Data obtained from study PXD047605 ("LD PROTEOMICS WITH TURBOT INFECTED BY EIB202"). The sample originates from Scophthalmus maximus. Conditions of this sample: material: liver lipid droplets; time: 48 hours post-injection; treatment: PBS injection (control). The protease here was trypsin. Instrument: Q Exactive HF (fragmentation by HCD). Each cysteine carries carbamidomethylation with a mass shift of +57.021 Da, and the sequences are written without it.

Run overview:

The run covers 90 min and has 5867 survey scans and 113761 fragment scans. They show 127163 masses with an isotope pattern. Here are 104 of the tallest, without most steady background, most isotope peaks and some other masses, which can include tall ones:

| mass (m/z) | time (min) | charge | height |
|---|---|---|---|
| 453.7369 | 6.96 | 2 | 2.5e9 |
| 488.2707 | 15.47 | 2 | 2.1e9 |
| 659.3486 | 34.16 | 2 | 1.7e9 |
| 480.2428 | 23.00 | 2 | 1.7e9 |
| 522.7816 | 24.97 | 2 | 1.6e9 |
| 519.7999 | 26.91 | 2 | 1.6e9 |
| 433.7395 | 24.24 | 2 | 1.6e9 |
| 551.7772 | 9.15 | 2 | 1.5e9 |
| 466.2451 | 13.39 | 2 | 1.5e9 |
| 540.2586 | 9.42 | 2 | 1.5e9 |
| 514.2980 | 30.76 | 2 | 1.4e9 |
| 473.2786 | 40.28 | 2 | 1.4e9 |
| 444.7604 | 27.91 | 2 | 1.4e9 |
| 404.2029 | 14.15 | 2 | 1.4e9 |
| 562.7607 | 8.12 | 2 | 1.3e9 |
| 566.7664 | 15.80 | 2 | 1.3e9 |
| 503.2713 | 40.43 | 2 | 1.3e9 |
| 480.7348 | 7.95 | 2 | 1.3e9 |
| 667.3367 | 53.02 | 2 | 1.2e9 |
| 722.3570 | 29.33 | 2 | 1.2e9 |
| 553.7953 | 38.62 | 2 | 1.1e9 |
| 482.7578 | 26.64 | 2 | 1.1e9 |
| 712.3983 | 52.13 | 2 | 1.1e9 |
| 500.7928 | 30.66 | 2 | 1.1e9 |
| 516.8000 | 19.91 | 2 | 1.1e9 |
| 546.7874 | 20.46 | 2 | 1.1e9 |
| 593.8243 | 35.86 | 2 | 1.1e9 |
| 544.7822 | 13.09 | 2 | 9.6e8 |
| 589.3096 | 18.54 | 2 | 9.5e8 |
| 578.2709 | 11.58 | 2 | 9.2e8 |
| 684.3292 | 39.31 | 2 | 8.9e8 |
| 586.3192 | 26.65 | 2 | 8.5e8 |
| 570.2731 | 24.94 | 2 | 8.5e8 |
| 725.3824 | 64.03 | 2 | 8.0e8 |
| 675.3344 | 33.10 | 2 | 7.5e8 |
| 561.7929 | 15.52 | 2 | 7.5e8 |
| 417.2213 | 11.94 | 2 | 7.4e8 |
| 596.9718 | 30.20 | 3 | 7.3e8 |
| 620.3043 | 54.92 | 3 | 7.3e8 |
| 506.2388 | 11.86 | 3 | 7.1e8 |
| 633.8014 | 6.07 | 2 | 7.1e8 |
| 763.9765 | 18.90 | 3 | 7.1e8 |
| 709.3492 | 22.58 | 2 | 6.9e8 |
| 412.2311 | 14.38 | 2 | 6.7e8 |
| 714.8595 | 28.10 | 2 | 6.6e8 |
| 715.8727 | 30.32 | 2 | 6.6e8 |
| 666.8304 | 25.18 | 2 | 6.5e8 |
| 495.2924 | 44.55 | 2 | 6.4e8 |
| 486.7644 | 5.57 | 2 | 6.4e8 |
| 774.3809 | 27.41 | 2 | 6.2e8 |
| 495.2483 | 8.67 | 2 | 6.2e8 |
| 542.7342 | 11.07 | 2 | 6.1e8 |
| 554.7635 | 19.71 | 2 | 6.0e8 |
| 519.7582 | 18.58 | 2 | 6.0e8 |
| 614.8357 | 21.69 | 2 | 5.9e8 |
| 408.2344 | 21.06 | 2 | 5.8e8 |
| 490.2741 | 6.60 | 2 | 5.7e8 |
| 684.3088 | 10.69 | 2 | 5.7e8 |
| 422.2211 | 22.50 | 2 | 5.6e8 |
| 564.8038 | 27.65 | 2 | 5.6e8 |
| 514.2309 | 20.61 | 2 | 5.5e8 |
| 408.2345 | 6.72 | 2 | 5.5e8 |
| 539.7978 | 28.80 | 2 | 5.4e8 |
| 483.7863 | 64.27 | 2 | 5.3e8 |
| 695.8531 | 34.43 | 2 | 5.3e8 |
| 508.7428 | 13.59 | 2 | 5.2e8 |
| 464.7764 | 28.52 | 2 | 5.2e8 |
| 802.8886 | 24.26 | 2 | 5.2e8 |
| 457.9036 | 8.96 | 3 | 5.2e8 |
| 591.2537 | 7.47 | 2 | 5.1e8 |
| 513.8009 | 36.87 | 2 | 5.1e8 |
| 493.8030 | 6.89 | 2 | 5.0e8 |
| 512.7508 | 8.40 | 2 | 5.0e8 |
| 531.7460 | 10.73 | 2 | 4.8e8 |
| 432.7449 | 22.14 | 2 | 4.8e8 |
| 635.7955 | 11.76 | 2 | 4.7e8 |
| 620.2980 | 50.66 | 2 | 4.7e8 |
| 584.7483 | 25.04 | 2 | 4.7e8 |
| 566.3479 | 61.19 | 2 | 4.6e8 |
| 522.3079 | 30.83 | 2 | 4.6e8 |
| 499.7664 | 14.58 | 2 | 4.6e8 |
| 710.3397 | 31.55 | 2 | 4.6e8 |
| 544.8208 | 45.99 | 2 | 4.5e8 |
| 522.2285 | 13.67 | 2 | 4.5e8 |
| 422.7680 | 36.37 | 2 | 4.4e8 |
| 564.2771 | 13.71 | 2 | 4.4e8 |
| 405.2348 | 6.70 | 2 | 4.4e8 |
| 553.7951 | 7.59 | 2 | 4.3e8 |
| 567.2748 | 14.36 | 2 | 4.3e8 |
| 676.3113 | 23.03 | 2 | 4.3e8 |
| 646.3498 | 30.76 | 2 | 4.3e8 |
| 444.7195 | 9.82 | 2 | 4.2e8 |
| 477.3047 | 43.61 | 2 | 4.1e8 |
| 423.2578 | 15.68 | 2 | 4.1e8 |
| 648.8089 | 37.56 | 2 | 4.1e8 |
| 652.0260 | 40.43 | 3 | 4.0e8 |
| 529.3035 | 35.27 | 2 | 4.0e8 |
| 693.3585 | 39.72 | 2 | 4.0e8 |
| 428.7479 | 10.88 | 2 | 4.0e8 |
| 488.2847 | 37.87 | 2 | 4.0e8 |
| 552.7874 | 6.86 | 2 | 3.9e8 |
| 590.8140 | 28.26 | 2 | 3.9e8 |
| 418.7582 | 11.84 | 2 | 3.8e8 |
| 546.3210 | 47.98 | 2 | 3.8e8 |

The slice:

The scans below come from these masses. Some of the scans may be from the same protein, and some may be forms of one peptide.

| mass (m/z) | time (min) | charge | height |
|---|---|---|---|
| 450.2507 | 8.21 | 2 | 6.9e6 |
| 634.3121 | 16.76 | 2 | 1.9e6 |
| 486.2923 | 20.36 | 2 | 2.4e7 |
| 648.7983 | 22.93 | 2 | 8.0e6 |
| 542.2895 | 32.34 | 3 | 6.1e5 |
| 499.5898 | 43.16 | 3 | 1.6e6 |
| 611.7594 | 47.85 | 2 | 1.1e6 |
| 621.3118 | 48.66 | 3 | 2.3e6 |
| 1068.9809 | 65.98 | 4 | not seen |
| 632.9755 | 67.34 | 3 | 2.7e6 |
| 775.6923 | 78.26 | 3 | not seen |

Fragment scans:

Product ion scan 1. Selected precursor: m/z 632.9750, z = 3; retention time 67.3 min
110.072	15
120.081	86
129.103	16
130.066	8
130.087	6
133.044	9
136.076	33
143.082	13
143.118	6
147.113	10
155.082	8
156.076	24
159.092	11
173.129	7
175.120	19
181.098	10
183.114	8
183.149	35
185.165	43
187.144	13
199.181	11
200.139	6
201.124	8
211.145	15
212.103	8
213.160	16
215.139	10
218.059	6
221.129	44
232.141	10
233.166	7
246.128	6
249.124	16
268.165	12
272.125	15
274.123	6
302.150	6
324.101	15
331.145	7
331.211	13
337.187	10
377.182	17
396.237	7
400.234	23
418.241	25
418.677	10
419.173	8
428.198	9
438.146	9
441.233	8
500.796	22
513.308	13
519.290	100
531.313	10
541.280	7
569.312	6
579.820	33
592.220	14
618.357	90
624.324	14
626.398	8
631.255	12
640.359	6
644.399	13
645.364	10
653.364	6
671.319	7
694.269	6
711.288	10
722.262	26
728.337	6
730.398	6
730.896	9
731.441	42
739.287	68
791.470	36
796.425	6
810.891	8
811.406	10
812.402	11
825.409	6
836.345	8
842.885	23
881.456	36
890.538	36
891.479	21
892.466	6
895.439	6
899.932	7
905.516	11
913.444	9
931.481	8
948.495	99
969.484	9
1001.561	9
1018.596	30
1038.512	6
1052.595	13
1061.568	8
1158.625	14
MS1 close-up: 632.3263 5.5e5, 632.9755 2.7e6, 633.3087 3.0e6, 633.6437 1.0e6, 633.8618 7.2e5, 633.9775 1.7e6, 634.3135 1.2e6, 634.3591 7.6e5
Assignments:
175.120: y1
232.141: y2
331.211: y3
418.241: y4
519.290: y5
618.357: y6
731.441: y7
891.479: y8
948.495: y9
1061.568: y10
1158.625: y11
579.820: y11^2
653.364: y12^2
730.398: y14^2
324.101: b2
438.146: b3
592.220: b5
739.287: b6
836.345: b7
400.234: y4-H2O
931.481: y9-NH3
722.262: b6-NH3
711.288: a6
155.082: internal-PG
173.129: internal-VT-CO
183.114: internal-VT-H2O
183.149: internal-PI-CO
185.165: internal-LV-CO
201.124: internal-VT
211.145: internal-PI
212.103: internal-NP
213.160: internal-LV
218.059: internal-GC
246.128: internal-CL-CO
268.165: internal-PIG
274.123: internal-CL
302.150: internal-PGF
331.145: internal-IGC
428.198: internal-PIGC
541.280: internal-PIGCL
569.312: internal-PGFPIG
120.081: imm(F)
133.044: imm(C(cam))
136.076: imm(Y)
730.896: y14^2+i
Match: YCNPGFPIGCLVTSVGR
Probability correct: 0.99
Other candidates: none found

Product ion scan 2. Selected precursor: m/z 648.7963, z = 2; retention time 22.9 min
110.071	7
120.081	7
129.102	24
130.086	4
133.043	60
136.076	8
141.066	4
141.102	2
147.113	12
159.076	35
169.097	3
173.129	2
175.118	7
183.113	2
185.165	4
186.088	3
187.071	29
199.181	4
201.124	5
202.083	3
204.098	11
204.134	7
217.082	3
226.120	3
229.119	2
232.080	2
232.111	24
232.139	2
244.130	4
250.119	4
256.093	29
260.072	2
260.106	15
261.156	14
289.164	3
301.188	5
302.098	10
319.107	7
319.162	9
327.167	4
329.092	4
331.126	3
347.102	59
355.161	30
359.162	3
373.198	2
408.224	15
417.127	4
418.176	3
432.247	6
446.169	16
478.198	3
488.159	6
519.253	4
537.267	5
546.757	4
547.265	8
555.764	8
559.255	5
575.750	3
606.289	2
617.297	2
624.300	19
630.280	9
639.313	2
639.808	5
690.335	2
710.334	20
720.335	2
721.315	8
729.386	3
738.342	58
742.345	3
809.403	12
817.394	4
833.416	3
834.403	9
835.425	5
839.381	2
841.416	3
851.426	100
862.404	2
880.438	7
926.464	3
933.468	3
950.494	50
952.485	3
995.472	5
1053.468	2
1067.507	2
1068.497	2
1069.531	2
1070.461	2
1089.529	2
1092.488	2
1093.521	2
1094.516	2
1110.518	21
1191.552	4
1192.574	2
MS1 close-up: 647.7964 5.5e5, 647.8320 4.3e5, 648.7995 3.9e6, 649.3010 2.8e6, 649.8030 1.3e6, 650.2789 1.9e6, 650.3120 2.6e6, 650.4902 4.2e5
Assignments:
147.113: y1
261.156: y2
408.224: y3
537.267: y4
624.300: y5
738.342: y6
851.426: y7
950.494: y8
1110.518: y9
555.764: y9^2
187.071: b2
347.102: b3
446.169: b4
559.255: b5
129.102: y1-H2O
130.086: y1-NH3
244.130: y2-NH3
519.253: y4-H2O
606.289: y5-H2O
720.335: y6-H2O
721.315: y6-NH3
833.416: y7-H2O
834.403: y7-NH3
933.468: y8-NH3
546.757: y9-H2O^2
329.092: b3-H2O
159.076: a2
319.107: a3
418.176: a4
202.083: internal-NS
217.082: internal-SE
232.111: internal-CV-CO
260.106: internal-CV
331.126: internal-NSE
120.081: imm(F)
133.043: imm(C(cam))
Match: DACVINSEFNK
Probability correct: 0.99
Other candidates: none found

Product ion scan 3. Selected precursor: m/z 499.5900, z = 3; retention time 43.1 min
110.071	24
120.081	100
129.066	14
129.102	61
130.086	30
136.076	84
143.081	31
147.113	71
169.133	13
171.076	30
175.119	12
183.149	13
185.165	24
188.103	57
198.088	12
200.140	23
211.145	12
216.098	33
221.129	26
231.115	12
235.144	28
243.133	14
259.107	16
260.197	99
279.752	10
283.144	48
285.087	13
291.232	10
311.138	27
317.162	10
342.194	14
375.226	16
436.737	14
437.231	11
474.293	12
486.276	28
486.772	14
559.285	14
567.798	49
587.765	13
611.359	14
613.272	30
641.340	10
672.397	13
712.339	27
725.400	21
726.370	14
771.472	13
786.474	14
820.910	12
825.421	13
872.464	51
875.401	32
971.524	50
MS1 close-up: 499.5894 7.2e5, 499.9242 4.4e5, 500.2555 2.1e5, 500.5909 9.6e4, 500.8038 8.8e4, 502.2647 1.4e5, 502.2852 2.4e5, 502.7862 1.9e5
Assignments:
147.113: y1
260.197: y2
375.226: y3
474.293: y4
611.359: y5
725.400: y6
872.464: y7
436.737: y7^2
971.524: y8
486.276: y8^2
567.798: y9^2
641.340: y10^2
216.098: b2
129.102: y1-H2O
130.086: y1-NH3
559.285: y9-NH3^2
198.088: b2-H2O
188.103: a2
283.144: internal-FY-CO
311.138: internal-FY
110.071: imm(H)
120.081: imm(F)
136.076: imm(Y)
Match: NTFYVFNHVDIK
Probability correct: 0.99
Other candidates: none found

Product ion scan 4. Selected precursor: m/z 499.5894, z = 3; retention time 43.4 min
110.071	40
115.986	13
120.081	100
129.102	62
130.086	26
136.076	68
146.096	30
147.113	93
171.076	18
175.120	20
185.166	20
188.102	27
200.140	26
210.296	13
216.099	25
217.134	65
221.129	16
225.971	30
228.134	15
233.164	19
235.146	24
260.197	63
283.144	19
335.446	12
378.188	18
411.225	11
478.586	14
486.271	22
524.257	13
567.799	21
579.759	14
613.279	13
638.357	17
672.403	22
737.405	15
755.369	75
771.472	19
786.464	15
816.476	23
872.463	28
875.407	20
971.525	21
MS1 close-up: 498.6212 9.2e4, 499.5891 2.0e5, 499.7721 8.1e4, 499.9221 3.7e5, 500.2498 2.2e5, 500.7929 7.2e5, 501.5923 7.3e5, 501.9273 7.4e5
The same precursor as scan 3 and at about the same time. The peaks in common include that scan's b2, y1, y2, y7, y8, y8^2 and y9^2.
Assignments:
147.113: y1
260.197: y2
872.463: y7
971.525: y8
486.271: y8^2
567.799: y9^2
216.099: b2
129.102: y1-H2O
130.086: y1-NH3
188.102: a2
110.071: imm(H)
120.081: imm(F)
136.076: imm(Y)
Match: NTFYVFNHVDIK
Probability correct: 0.99
Other candidates: none found

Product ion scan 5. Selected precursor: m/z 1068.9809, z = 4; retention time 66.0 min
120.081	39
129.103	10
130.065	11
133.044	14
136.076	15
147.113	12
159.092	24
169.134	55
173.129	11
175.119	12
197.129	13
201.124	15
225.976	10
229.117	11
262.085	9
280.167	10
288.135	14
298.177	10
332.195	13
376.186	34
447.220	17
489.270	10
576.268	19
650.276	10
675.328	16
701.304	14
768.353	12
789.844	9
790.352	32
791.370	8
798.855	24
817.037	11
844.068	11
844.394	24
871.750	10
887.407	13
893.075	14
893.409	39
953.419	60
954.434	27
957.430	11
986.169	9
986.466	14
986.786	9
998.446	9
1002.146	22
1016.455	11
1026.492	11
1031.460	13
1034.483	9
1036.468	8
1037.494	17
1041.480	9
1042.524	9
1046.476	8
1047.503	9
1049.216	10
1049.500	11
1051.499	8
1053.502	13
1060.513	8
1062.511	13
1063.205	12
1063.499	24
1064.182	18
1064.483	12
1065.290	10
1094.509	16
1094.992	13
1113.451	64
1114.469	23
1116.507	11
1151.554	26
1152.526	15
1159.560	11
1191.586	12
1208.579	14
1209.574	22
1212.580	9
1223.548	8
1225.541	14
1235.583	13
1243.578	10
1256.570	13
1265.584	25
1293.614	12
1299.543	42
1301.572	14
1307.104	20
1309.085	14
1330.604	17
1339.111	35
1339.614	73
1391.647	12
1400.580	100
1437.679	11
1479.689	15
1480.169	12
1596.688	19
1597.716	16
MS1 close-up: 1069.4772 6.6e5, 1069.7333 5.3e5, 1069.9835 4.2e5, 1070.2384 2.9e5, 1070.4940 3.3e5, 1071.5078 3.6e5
Assignments:
147.113: y1
332.195: y3
447.220: y4
576.268: y5
675.328: y6
790.352: y7
953.419: y8
1113.451: y9
1299.543: y10
650.276: y10^2
1400.580: y11
1596.688: y13
798.855: y13^2
229.117: b2
376.186: b3
489.270: b4
1064.483: b9
1094.509: b17^2
1208.579: b19^2
1265.584: b20^2
844.068: b20^3
1339.111: b21^2
893.075: b21^3
129.103: y1-H2O
789.844: y13-H2O^2
1046.476: b9-H2O
1159.560: b10-H2O
1437.679: b12-NH3
1256.570: b20-H2O^2
1330.604: b21-NH3^2
201.124: a2
169.134: internal-PV-CO
197.129: internal-PV
262.085: internal-NM[Oxidation]
280.167: internal-PVT-H2O
288.135: internal-TW
298.177: internal-PVT
120.081: imm(F)
133.044: imm(C(cam))
136.076: imm(Y)
159.092: imm(W)
893.409: b21^3+i
1339.614: b21^2+i
Match: LDFLQMGMQLNYQHHW[Dioxidation]IIDNM[Oxidation]PVTWCYDVEDGQK
Probability correct: 0.75
Other candidates: none found

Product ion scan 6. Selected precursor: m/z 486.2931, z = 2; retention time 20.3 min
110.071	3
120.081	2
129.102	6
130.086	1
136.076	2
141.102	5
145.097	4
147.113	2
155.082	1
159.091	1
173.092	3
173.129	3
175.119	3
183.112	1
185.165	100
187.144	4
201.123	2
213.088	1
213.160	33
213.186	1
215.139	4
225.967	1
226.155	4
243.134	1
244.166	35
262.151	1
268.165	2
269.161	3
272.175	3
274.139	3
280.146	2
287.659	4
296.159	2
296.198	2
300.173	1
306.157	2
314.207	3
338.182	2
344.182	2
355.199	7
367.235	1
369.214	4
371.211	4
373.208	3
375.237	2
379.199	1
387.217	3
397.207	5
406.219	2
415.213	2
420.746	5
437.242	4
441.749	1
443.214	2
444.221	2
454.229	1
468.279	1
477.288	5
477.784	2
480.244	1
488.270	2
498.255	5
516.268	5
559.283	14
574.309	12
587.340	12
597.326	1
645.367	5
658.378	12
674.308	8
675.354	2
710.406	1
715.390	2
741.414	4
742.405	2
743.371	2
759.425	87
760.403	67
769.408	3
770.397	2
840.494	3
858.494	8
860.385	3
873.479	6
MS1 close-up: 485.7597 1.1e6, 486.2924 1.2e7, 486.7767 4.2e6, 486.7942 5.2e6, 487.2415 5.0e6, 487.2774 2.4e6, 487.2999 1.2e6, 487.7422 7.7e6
Assignments:
147.113: y1
244.166: y2
373.208: y3
587.340: y5
658.378: y6
759.425: y7
858.494: y8
213.160: b2
314.207: b3
129.102: y1-H2O
130.086: y1-NH3
226.155: y2-H2O
355.199: y3-H2O
741.414: y7-H2O
742.405: y7-NH3
371.211: y7-H2O^2
420.746: y8-H2O^2
296.198: b3-H2O
367.235: b4-H2O
468.279: b5-H2O
710.406: b7-H2O
185.165: a2
477.288: prec-H2O^2
477.784: prec-NH3^2
145.097: internal-TA-CO
155.082: internal-TA-H2O
173.092: internal-TA
173.129: internal-VT-CO
183.112: internal-VT-H2O
187.144: internal-TL-CO
201.123: internal-VT
215.139: internal-TL
243.134: internal-LE
274.139: internal-TAT
344.182: internal-TLE
Match: LVTATLEPK
Probability correct: 0.99
Other candidates: none found

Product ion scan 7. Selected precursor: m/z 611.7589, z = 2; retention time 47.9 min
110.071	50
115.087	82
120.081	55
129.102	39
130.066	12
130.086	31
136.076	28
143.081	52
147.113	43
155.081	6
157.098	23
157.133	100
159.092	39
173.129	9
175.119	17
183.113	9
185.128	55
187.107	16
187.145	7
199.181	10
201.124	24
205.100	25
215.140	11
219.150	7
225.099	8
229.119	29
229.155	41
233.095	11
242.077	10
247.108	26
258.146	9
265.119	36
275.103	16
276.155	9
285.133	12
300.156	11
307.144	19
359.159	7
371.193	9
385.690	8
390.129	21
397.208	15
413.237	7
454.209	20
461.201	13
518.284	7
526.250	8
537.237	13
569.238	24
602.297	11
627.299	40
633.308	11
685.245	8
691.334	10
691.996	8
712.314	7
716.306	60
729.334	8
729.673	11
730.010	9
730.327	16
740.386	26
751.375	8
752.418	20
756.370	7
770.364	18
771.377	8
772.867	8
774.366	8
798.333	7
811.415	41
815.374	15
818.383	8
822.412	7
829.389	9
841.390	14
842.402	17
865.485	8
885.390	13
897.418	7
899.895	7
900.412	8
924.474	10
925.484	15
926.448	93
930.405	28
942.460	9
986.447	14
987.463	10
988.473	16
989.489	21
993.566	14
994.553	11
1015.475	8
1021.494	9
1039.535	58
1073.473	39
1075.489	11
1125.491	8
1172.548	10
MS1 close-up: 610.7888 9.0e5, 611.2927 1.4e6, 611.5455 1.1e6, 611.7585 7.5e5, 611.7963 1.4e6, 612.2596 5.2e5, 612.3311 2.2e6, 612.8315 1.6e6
Assignments:
147.113: y1
307.144: y2
454.209: y3
569.238: y4
716.306: y5
815.374: y6
930.405: y7
129.102: y1-H2O
130.086: y1-NH3
275.103: b2-H2O
390.129: b3-H2O
265.119: a2
120.081: imm(F)
136.076: imm(Y)
Match: EYDVFDFCK
Probability correct: 0.99
Other candidates: none found

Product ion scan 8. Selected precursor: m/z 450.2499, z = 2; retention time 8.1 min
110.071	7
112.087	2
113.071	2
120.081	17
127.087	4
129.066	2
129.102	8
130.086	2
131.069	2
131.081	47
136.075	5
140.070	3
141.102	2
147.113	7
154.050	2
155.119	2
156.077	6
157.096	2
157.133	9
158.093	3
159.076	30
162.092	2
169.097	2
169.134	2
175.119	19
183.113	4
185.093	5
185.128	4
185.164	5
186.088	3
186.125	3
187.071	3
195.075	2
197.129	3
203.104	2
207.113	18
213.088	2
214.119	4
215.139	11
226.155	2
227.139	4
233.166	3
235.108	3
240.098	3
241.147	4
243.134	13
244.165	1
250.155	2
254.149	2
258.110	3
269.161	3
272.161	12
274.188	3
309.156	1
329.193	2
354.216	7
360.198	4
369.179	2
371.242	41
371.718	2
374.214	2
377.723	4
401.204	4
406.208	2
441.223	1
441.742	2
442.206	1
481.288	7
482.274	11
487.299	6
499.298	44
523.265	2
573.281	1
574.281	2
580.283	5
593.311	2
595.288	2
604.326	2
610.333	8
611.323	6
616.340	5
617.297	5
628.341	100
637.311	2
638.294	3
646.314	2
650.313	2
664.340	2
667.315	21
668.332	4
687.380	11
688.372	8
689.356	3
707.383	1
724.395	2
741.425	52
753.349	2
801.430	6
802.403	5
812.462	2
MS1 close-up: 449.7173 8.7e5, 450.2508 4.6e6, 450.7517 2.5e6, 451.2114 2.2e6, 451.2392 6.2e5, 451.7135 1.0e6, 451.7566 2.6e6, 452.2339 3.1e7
Assignments:
175.119: y1
274.188: y2
371.242: y3
499.298: y4
250.155: y4^2
628.341: y5
741.425: y6
812.462: y7
159.076: b2
272.161: b3
401.204: b4
158.093: y1-NH3
354.216: y3-NH3
481.288: y4-H2O
482.274: y4-NH3
610.333: y5-H2O
724.395: y6-NH3
254.149: b3-H2O
131.081: a2
244.165: a3
441.742: prec-NH3^2
157.133: internal-AI-CO
169.134: internal-PV-CO
185.128: internal-AI
197.129: internal-PV
215.139: internal-IE-CO
240.098: internal-EQ-H2O
243.134: internal-IE
258.110: internal-EQ
112.087: imm(R-NH3)
Match: SAIEQPVR
Probability correct: 0.99
Other candidates: none found
Probably co-isolated: VNAELQAR, 2+, precursor 450.75. Ions: b2 214.119, y3 374.214, y4 487.299, y5 616.340, y6 687.380

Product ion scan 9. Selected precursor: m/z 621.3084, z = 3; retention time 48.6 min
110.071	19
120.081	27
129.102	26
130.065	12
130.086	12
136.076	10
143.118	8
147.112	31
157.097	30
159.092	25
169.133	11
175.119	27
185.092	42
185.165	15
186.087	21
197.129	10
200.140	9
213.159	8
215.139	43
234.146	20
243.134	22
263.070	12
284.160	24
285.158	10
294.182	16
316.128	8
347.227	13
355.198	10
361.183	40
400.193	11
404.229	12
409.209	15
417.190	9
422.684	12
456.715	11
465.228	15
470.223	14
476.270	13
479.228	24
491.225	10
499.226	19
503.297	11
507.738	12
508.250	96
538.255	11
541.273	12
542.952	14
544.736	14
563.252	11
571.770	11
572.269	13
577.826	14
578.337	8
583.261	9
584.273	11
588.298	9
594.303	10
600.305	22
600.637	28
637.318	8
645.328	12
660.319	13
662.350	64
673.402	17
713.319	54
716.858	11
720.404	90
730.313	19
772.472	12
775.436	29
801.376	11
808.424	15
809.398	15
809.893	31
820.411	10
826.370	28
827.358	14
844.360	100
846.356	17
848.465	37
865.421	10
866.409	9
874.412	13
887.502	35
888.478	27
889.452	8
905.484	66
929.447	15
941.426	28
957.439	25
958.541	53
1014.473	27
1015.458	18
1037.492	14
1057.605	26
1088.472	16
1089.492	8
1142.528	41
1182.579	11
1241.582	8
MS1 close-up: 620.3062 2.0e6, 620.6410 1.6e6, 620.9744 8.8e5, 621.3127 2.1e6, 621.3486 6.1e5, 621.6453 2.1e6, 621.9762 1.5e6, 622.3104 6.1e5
Assignments:
175.119: y1
361.183: y3
508.250: y4
720.404: y6
848.465: y7
905.484: y8
417.190: b3
730.313: b6
844.360: b7
422.684: b7^2
957.439: b8
479.228: b8^2
1014.473: b9
507.738: b9^2
1142.528: b10
571.770: b10^2
1241.582: b11
491.225: y4-NH3
583.261: b5-H2O
470.223: b8-H2O^2
499.226: b9-NH3^2
563.252: b10-NH3^2
929.447: a8
285.158: internal-NLG
120.081: imm(F)
572.269: b10^2+i
Match: EMRPSENLGQVLFGER
Probability correct: 0.90
Other candidates: none found

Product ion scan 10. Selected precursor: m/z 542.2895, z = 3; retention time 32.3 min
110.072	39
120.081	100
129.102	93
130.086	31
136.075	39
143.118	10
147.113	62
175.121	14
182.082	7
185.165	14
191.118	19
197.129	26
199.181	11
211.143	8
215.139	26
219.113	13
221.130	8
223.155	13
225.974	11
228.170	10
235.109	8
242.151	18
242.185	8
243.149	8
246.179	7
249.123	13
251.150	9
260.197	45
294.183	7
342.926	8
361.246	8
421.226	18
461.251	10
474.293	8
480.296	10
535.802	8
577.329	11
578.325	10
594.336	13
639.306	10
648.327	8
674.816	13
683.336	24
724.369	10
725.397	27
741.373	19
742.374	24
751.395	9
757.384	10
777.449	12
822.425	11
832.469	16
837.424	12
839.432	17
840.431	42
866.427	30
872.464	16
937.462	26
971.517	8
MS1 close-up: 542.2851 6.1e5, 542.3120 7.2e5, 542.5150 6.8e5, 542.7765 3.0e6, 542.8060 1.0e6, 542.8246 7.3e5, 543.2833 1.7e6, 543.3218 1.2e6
Compared with scan 3, this peptide measures about 128.10 Da heavier. The peaks in common include that scan's y1, y2, y4, y6 and y7.
Assignments:
147.113: y1
260.197: y2
474.293: y4
725.397: y6
872.464: y7
243.149: b2
683.336: b11^2
129.102: y1-H2O
130.086: y1-NH3
242.185: y2-H2O
674.816: b11-NH3^2
110.072: imm(H)
120.081: imm(F)
136.075: imm(Y)
Match: KNTFYVFNHVDIK
Probability correct: 0.90
Other candidates: none found

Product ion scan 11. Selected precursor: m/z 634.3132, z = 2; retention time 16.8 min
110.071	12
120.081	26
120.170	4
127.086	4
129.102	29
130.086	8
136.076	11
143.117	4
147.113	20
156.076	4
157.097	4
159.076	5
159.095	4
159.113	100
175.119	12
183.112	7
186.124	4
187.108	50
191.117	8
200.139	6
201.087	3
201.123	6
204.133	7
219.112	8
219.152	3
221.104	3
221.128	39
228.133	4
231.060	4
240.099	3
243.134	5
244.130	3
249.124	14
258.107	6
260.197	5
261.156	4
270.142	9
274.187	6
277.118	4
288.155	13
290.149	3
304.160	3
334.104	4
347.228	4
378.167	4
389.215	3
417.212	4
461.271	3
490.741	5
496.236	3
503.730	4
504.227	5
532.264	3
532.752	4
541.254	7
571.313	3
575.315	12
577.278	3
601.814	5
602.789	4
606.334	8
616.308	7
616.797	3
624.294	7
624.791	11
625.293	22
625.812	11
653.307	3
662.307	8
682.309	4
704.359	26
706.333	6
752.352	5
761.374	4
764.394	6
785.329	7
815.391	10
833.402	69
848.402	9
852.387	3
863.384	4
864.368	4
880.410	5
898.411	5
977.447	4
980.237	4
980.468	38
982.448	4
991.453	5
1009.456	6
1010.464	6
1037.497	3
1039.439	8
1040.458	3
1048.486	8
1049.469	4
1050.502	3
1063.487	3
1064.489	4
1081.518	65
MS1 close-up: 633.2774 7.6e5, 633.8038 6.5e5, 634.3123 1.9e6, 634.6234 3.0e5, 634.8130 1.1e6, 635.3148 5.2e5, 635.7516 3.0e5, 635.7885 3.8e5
Assignments:
147.113: y1
260.197: y2
347.228: y3
461.271: y4
575.315: y5
704.359: y6
833.402: y7
980.468: y8
490.741: y8^2
1081.518: y9
187.108: b2
288.155: b3
129.102: y1-H2O
130.086: y1-NH3
815.391: y7-H2O
1064.489: y9-NH3
532.752: y9-NH3^2
270.142: b3-H2O
159.113: a2
183.112: internal-VT-H2O
201.123: internal-VT
221.128: internal-TF-CO
249.124: internal-TF
277.118: internal-FE
378.167: internal-TFE
120.081: imm(F)
Match: SVTFEENNSIK
Probability correct: 0.99
Other candidates: none found

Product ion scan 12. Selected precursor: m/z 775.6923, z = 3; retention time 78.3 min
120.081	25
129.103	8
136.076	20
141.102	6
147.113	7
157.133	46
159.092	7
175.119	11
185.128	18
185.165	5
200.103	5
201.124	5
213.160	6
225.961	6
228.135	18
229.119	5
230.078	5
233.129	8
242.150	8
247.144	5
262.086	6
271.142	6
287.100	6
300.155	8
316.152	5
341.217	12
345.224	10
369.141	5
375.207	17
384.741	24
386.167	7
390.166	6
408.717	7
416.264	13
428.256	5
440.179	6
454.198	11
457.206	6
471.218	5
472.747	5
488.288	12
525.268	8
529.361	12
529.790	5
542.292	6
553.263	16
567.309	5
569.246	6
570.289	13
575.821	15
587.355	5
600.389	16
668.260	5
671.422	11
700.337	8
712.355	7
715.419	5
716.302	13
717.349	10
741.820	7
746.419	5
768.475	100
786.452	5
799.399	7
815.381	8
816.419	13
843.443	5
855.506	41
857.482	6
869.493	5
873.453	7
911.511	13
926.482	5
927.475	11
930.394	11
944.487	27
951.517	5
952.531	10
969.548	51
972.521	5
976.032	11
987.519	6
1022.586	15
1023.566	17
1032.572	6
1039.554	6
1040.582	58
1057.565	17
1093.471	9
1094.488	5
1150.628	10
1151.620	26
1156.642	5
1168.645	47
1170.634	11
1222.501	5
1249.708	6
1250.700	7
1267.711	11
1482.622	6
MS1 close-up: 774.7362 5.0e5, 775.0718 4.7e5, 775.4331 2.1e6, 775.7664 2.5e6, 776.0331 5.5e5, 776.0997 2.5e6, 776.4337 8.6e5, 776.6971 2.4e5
Against scan 7, this peptide measures about 1102.55 Da heavier. Shared peaks include scan 7's y1, y4, y5, y6 and y7.
Assignments:
147.113: y1
569.246: y4
716.302: y5
815.381: y6
930.394: y7
1093.471: y8
1222.501: y9
1482.622: y11
741.820: y11^2
229.119: b2
316.152: b3
843.443: b8
129.103: y1-H2O
712.355: b7-H2O
201.124: a2
120.081: imm(F)
136.076: imm(Y)
Match: LDSVESVLPYEYDVFDFCK
Probability correct: 0.90
Other candidates: none found
Probably co-isolated: AIDNGVFVQLVQANSPAALAGLR, 3+, precursor 775.43. Ions: y1 175.119, b2 185.128, b3 300.155, y3 345.224, y4 416.264, b5 471.218, b6 570.289, y7 671.422, y8 768.475, y9 855.506, b9 944.487, y10 969.548, y11 1040.582, b10 1057.565, b11 1156.642, y12 1168.645, y13 1267.711

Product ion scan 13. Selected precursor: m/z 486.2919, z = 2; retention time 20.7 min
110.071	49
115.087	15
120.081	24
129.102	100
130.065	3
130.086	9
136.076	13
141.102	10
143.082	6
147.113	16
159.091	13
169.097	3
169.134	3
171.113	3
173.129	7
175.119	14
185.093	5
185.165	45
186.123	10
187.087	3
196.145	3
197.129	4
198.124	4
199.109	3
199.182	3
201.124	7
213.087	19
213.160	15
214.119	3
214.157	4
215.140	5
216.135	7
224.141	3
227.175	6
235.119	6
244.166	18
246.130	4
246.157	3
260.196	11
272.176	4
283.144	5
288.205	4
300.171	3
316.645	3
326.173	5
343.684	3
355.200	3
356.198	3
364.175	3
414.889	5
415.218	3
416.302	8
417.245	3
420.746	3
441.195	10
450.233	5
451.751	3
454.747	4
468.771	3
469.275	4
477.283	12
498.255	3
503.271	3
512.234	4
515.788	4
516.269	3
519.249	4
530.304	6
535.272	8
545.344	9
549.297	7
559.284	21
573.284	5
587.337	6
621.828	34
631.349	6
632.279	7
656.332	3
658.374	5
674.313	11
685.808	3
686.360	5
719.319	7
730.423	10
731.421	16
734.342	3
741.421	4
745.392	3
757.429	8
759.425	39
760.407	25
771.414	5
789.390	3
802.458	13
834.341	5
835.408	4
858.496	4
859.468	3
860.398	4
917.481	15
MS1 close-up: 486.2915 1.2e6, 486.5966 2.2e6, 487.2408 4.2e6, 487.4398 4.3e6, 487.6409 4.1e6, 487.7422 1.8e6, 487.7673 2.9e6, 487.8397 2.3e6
Same precursor as scan 6 and at about the same time. Recurring here: that scan's b2, y1, y2, y5, y6, y7 and y8.
Assignments:
147.113: y1
244.166: y2
587.337: y5
658.374: y6
759.425: y7
858.496: y8
213.160: b2
129.102: y1-H2O
130.086: y1-NH3
355.200: y3-H2O
741.421: y7-H2O
420.746: y8-H2O^2
185.165: a2
477.283: prec-H2O^2
415.218: internal-ATLE
Match: LVTATLEPK
Probability correct: 0.99
Other candidates: none found
Probably co-isolated: HPFHLPVHPAQLSHDSPCEAR, 5+, precursor 487.24. Ions: y1 175.119, b2 235.119, y2 246.157, b4 519.249, y5 632.279, y6 719.319, y7 834.341

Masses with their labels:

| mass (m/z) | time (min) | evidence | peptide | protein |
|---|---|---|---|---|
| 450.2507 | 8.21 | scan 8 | SAIEQPVR | tm9sf5 |
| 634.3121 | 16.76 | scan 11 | SVTFEENNSIK | tm9sf5 |
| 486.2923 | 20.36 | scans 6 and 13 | LVTATLEPK | tm9sf5 |
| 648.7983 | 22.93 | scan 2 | DACVINSEFNK | tm9sf5 |
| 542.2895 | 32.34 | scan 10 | KNTFYVFNHVDIK | tm9sf5 |
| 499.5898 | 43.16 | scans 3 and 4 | NTFYVFNHVDIK | tm9sf5 |
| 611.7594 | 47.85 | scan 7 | EYDVFDFCK | tm9sf5 |
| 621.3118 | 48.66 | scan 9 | EMRPSENLGQVLFGER | tm9sf5 |
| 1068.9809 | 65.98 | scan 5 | LDFLQMGMQLNYQHHW[Dioxidation]IIDNM[Oxidation]PVTWCYDVEDGQK (uncertain) | tm9sf5, if the peptide is right |
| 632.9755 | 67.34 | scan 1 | YCNPGFPIGCLVTSVGR | tm9sf5 |
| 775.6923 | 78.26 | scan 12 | LDSVESVLPYEYDVFDFCK | tm9sf5 |

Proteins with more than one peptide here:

- Scans 1, 2, 3, 4, 6, 7, 8, 9, 10, 11, 12 and 13: 10 peptides of Transmembrane 9 superfamily member (tm9sf5, A0A8D3AV47). These scans cover residues 56-74, 78-93, 162-178, 181-204, 220-228, 263-273 and 503-510 of its 670 residues. Scan 5 may belong here too.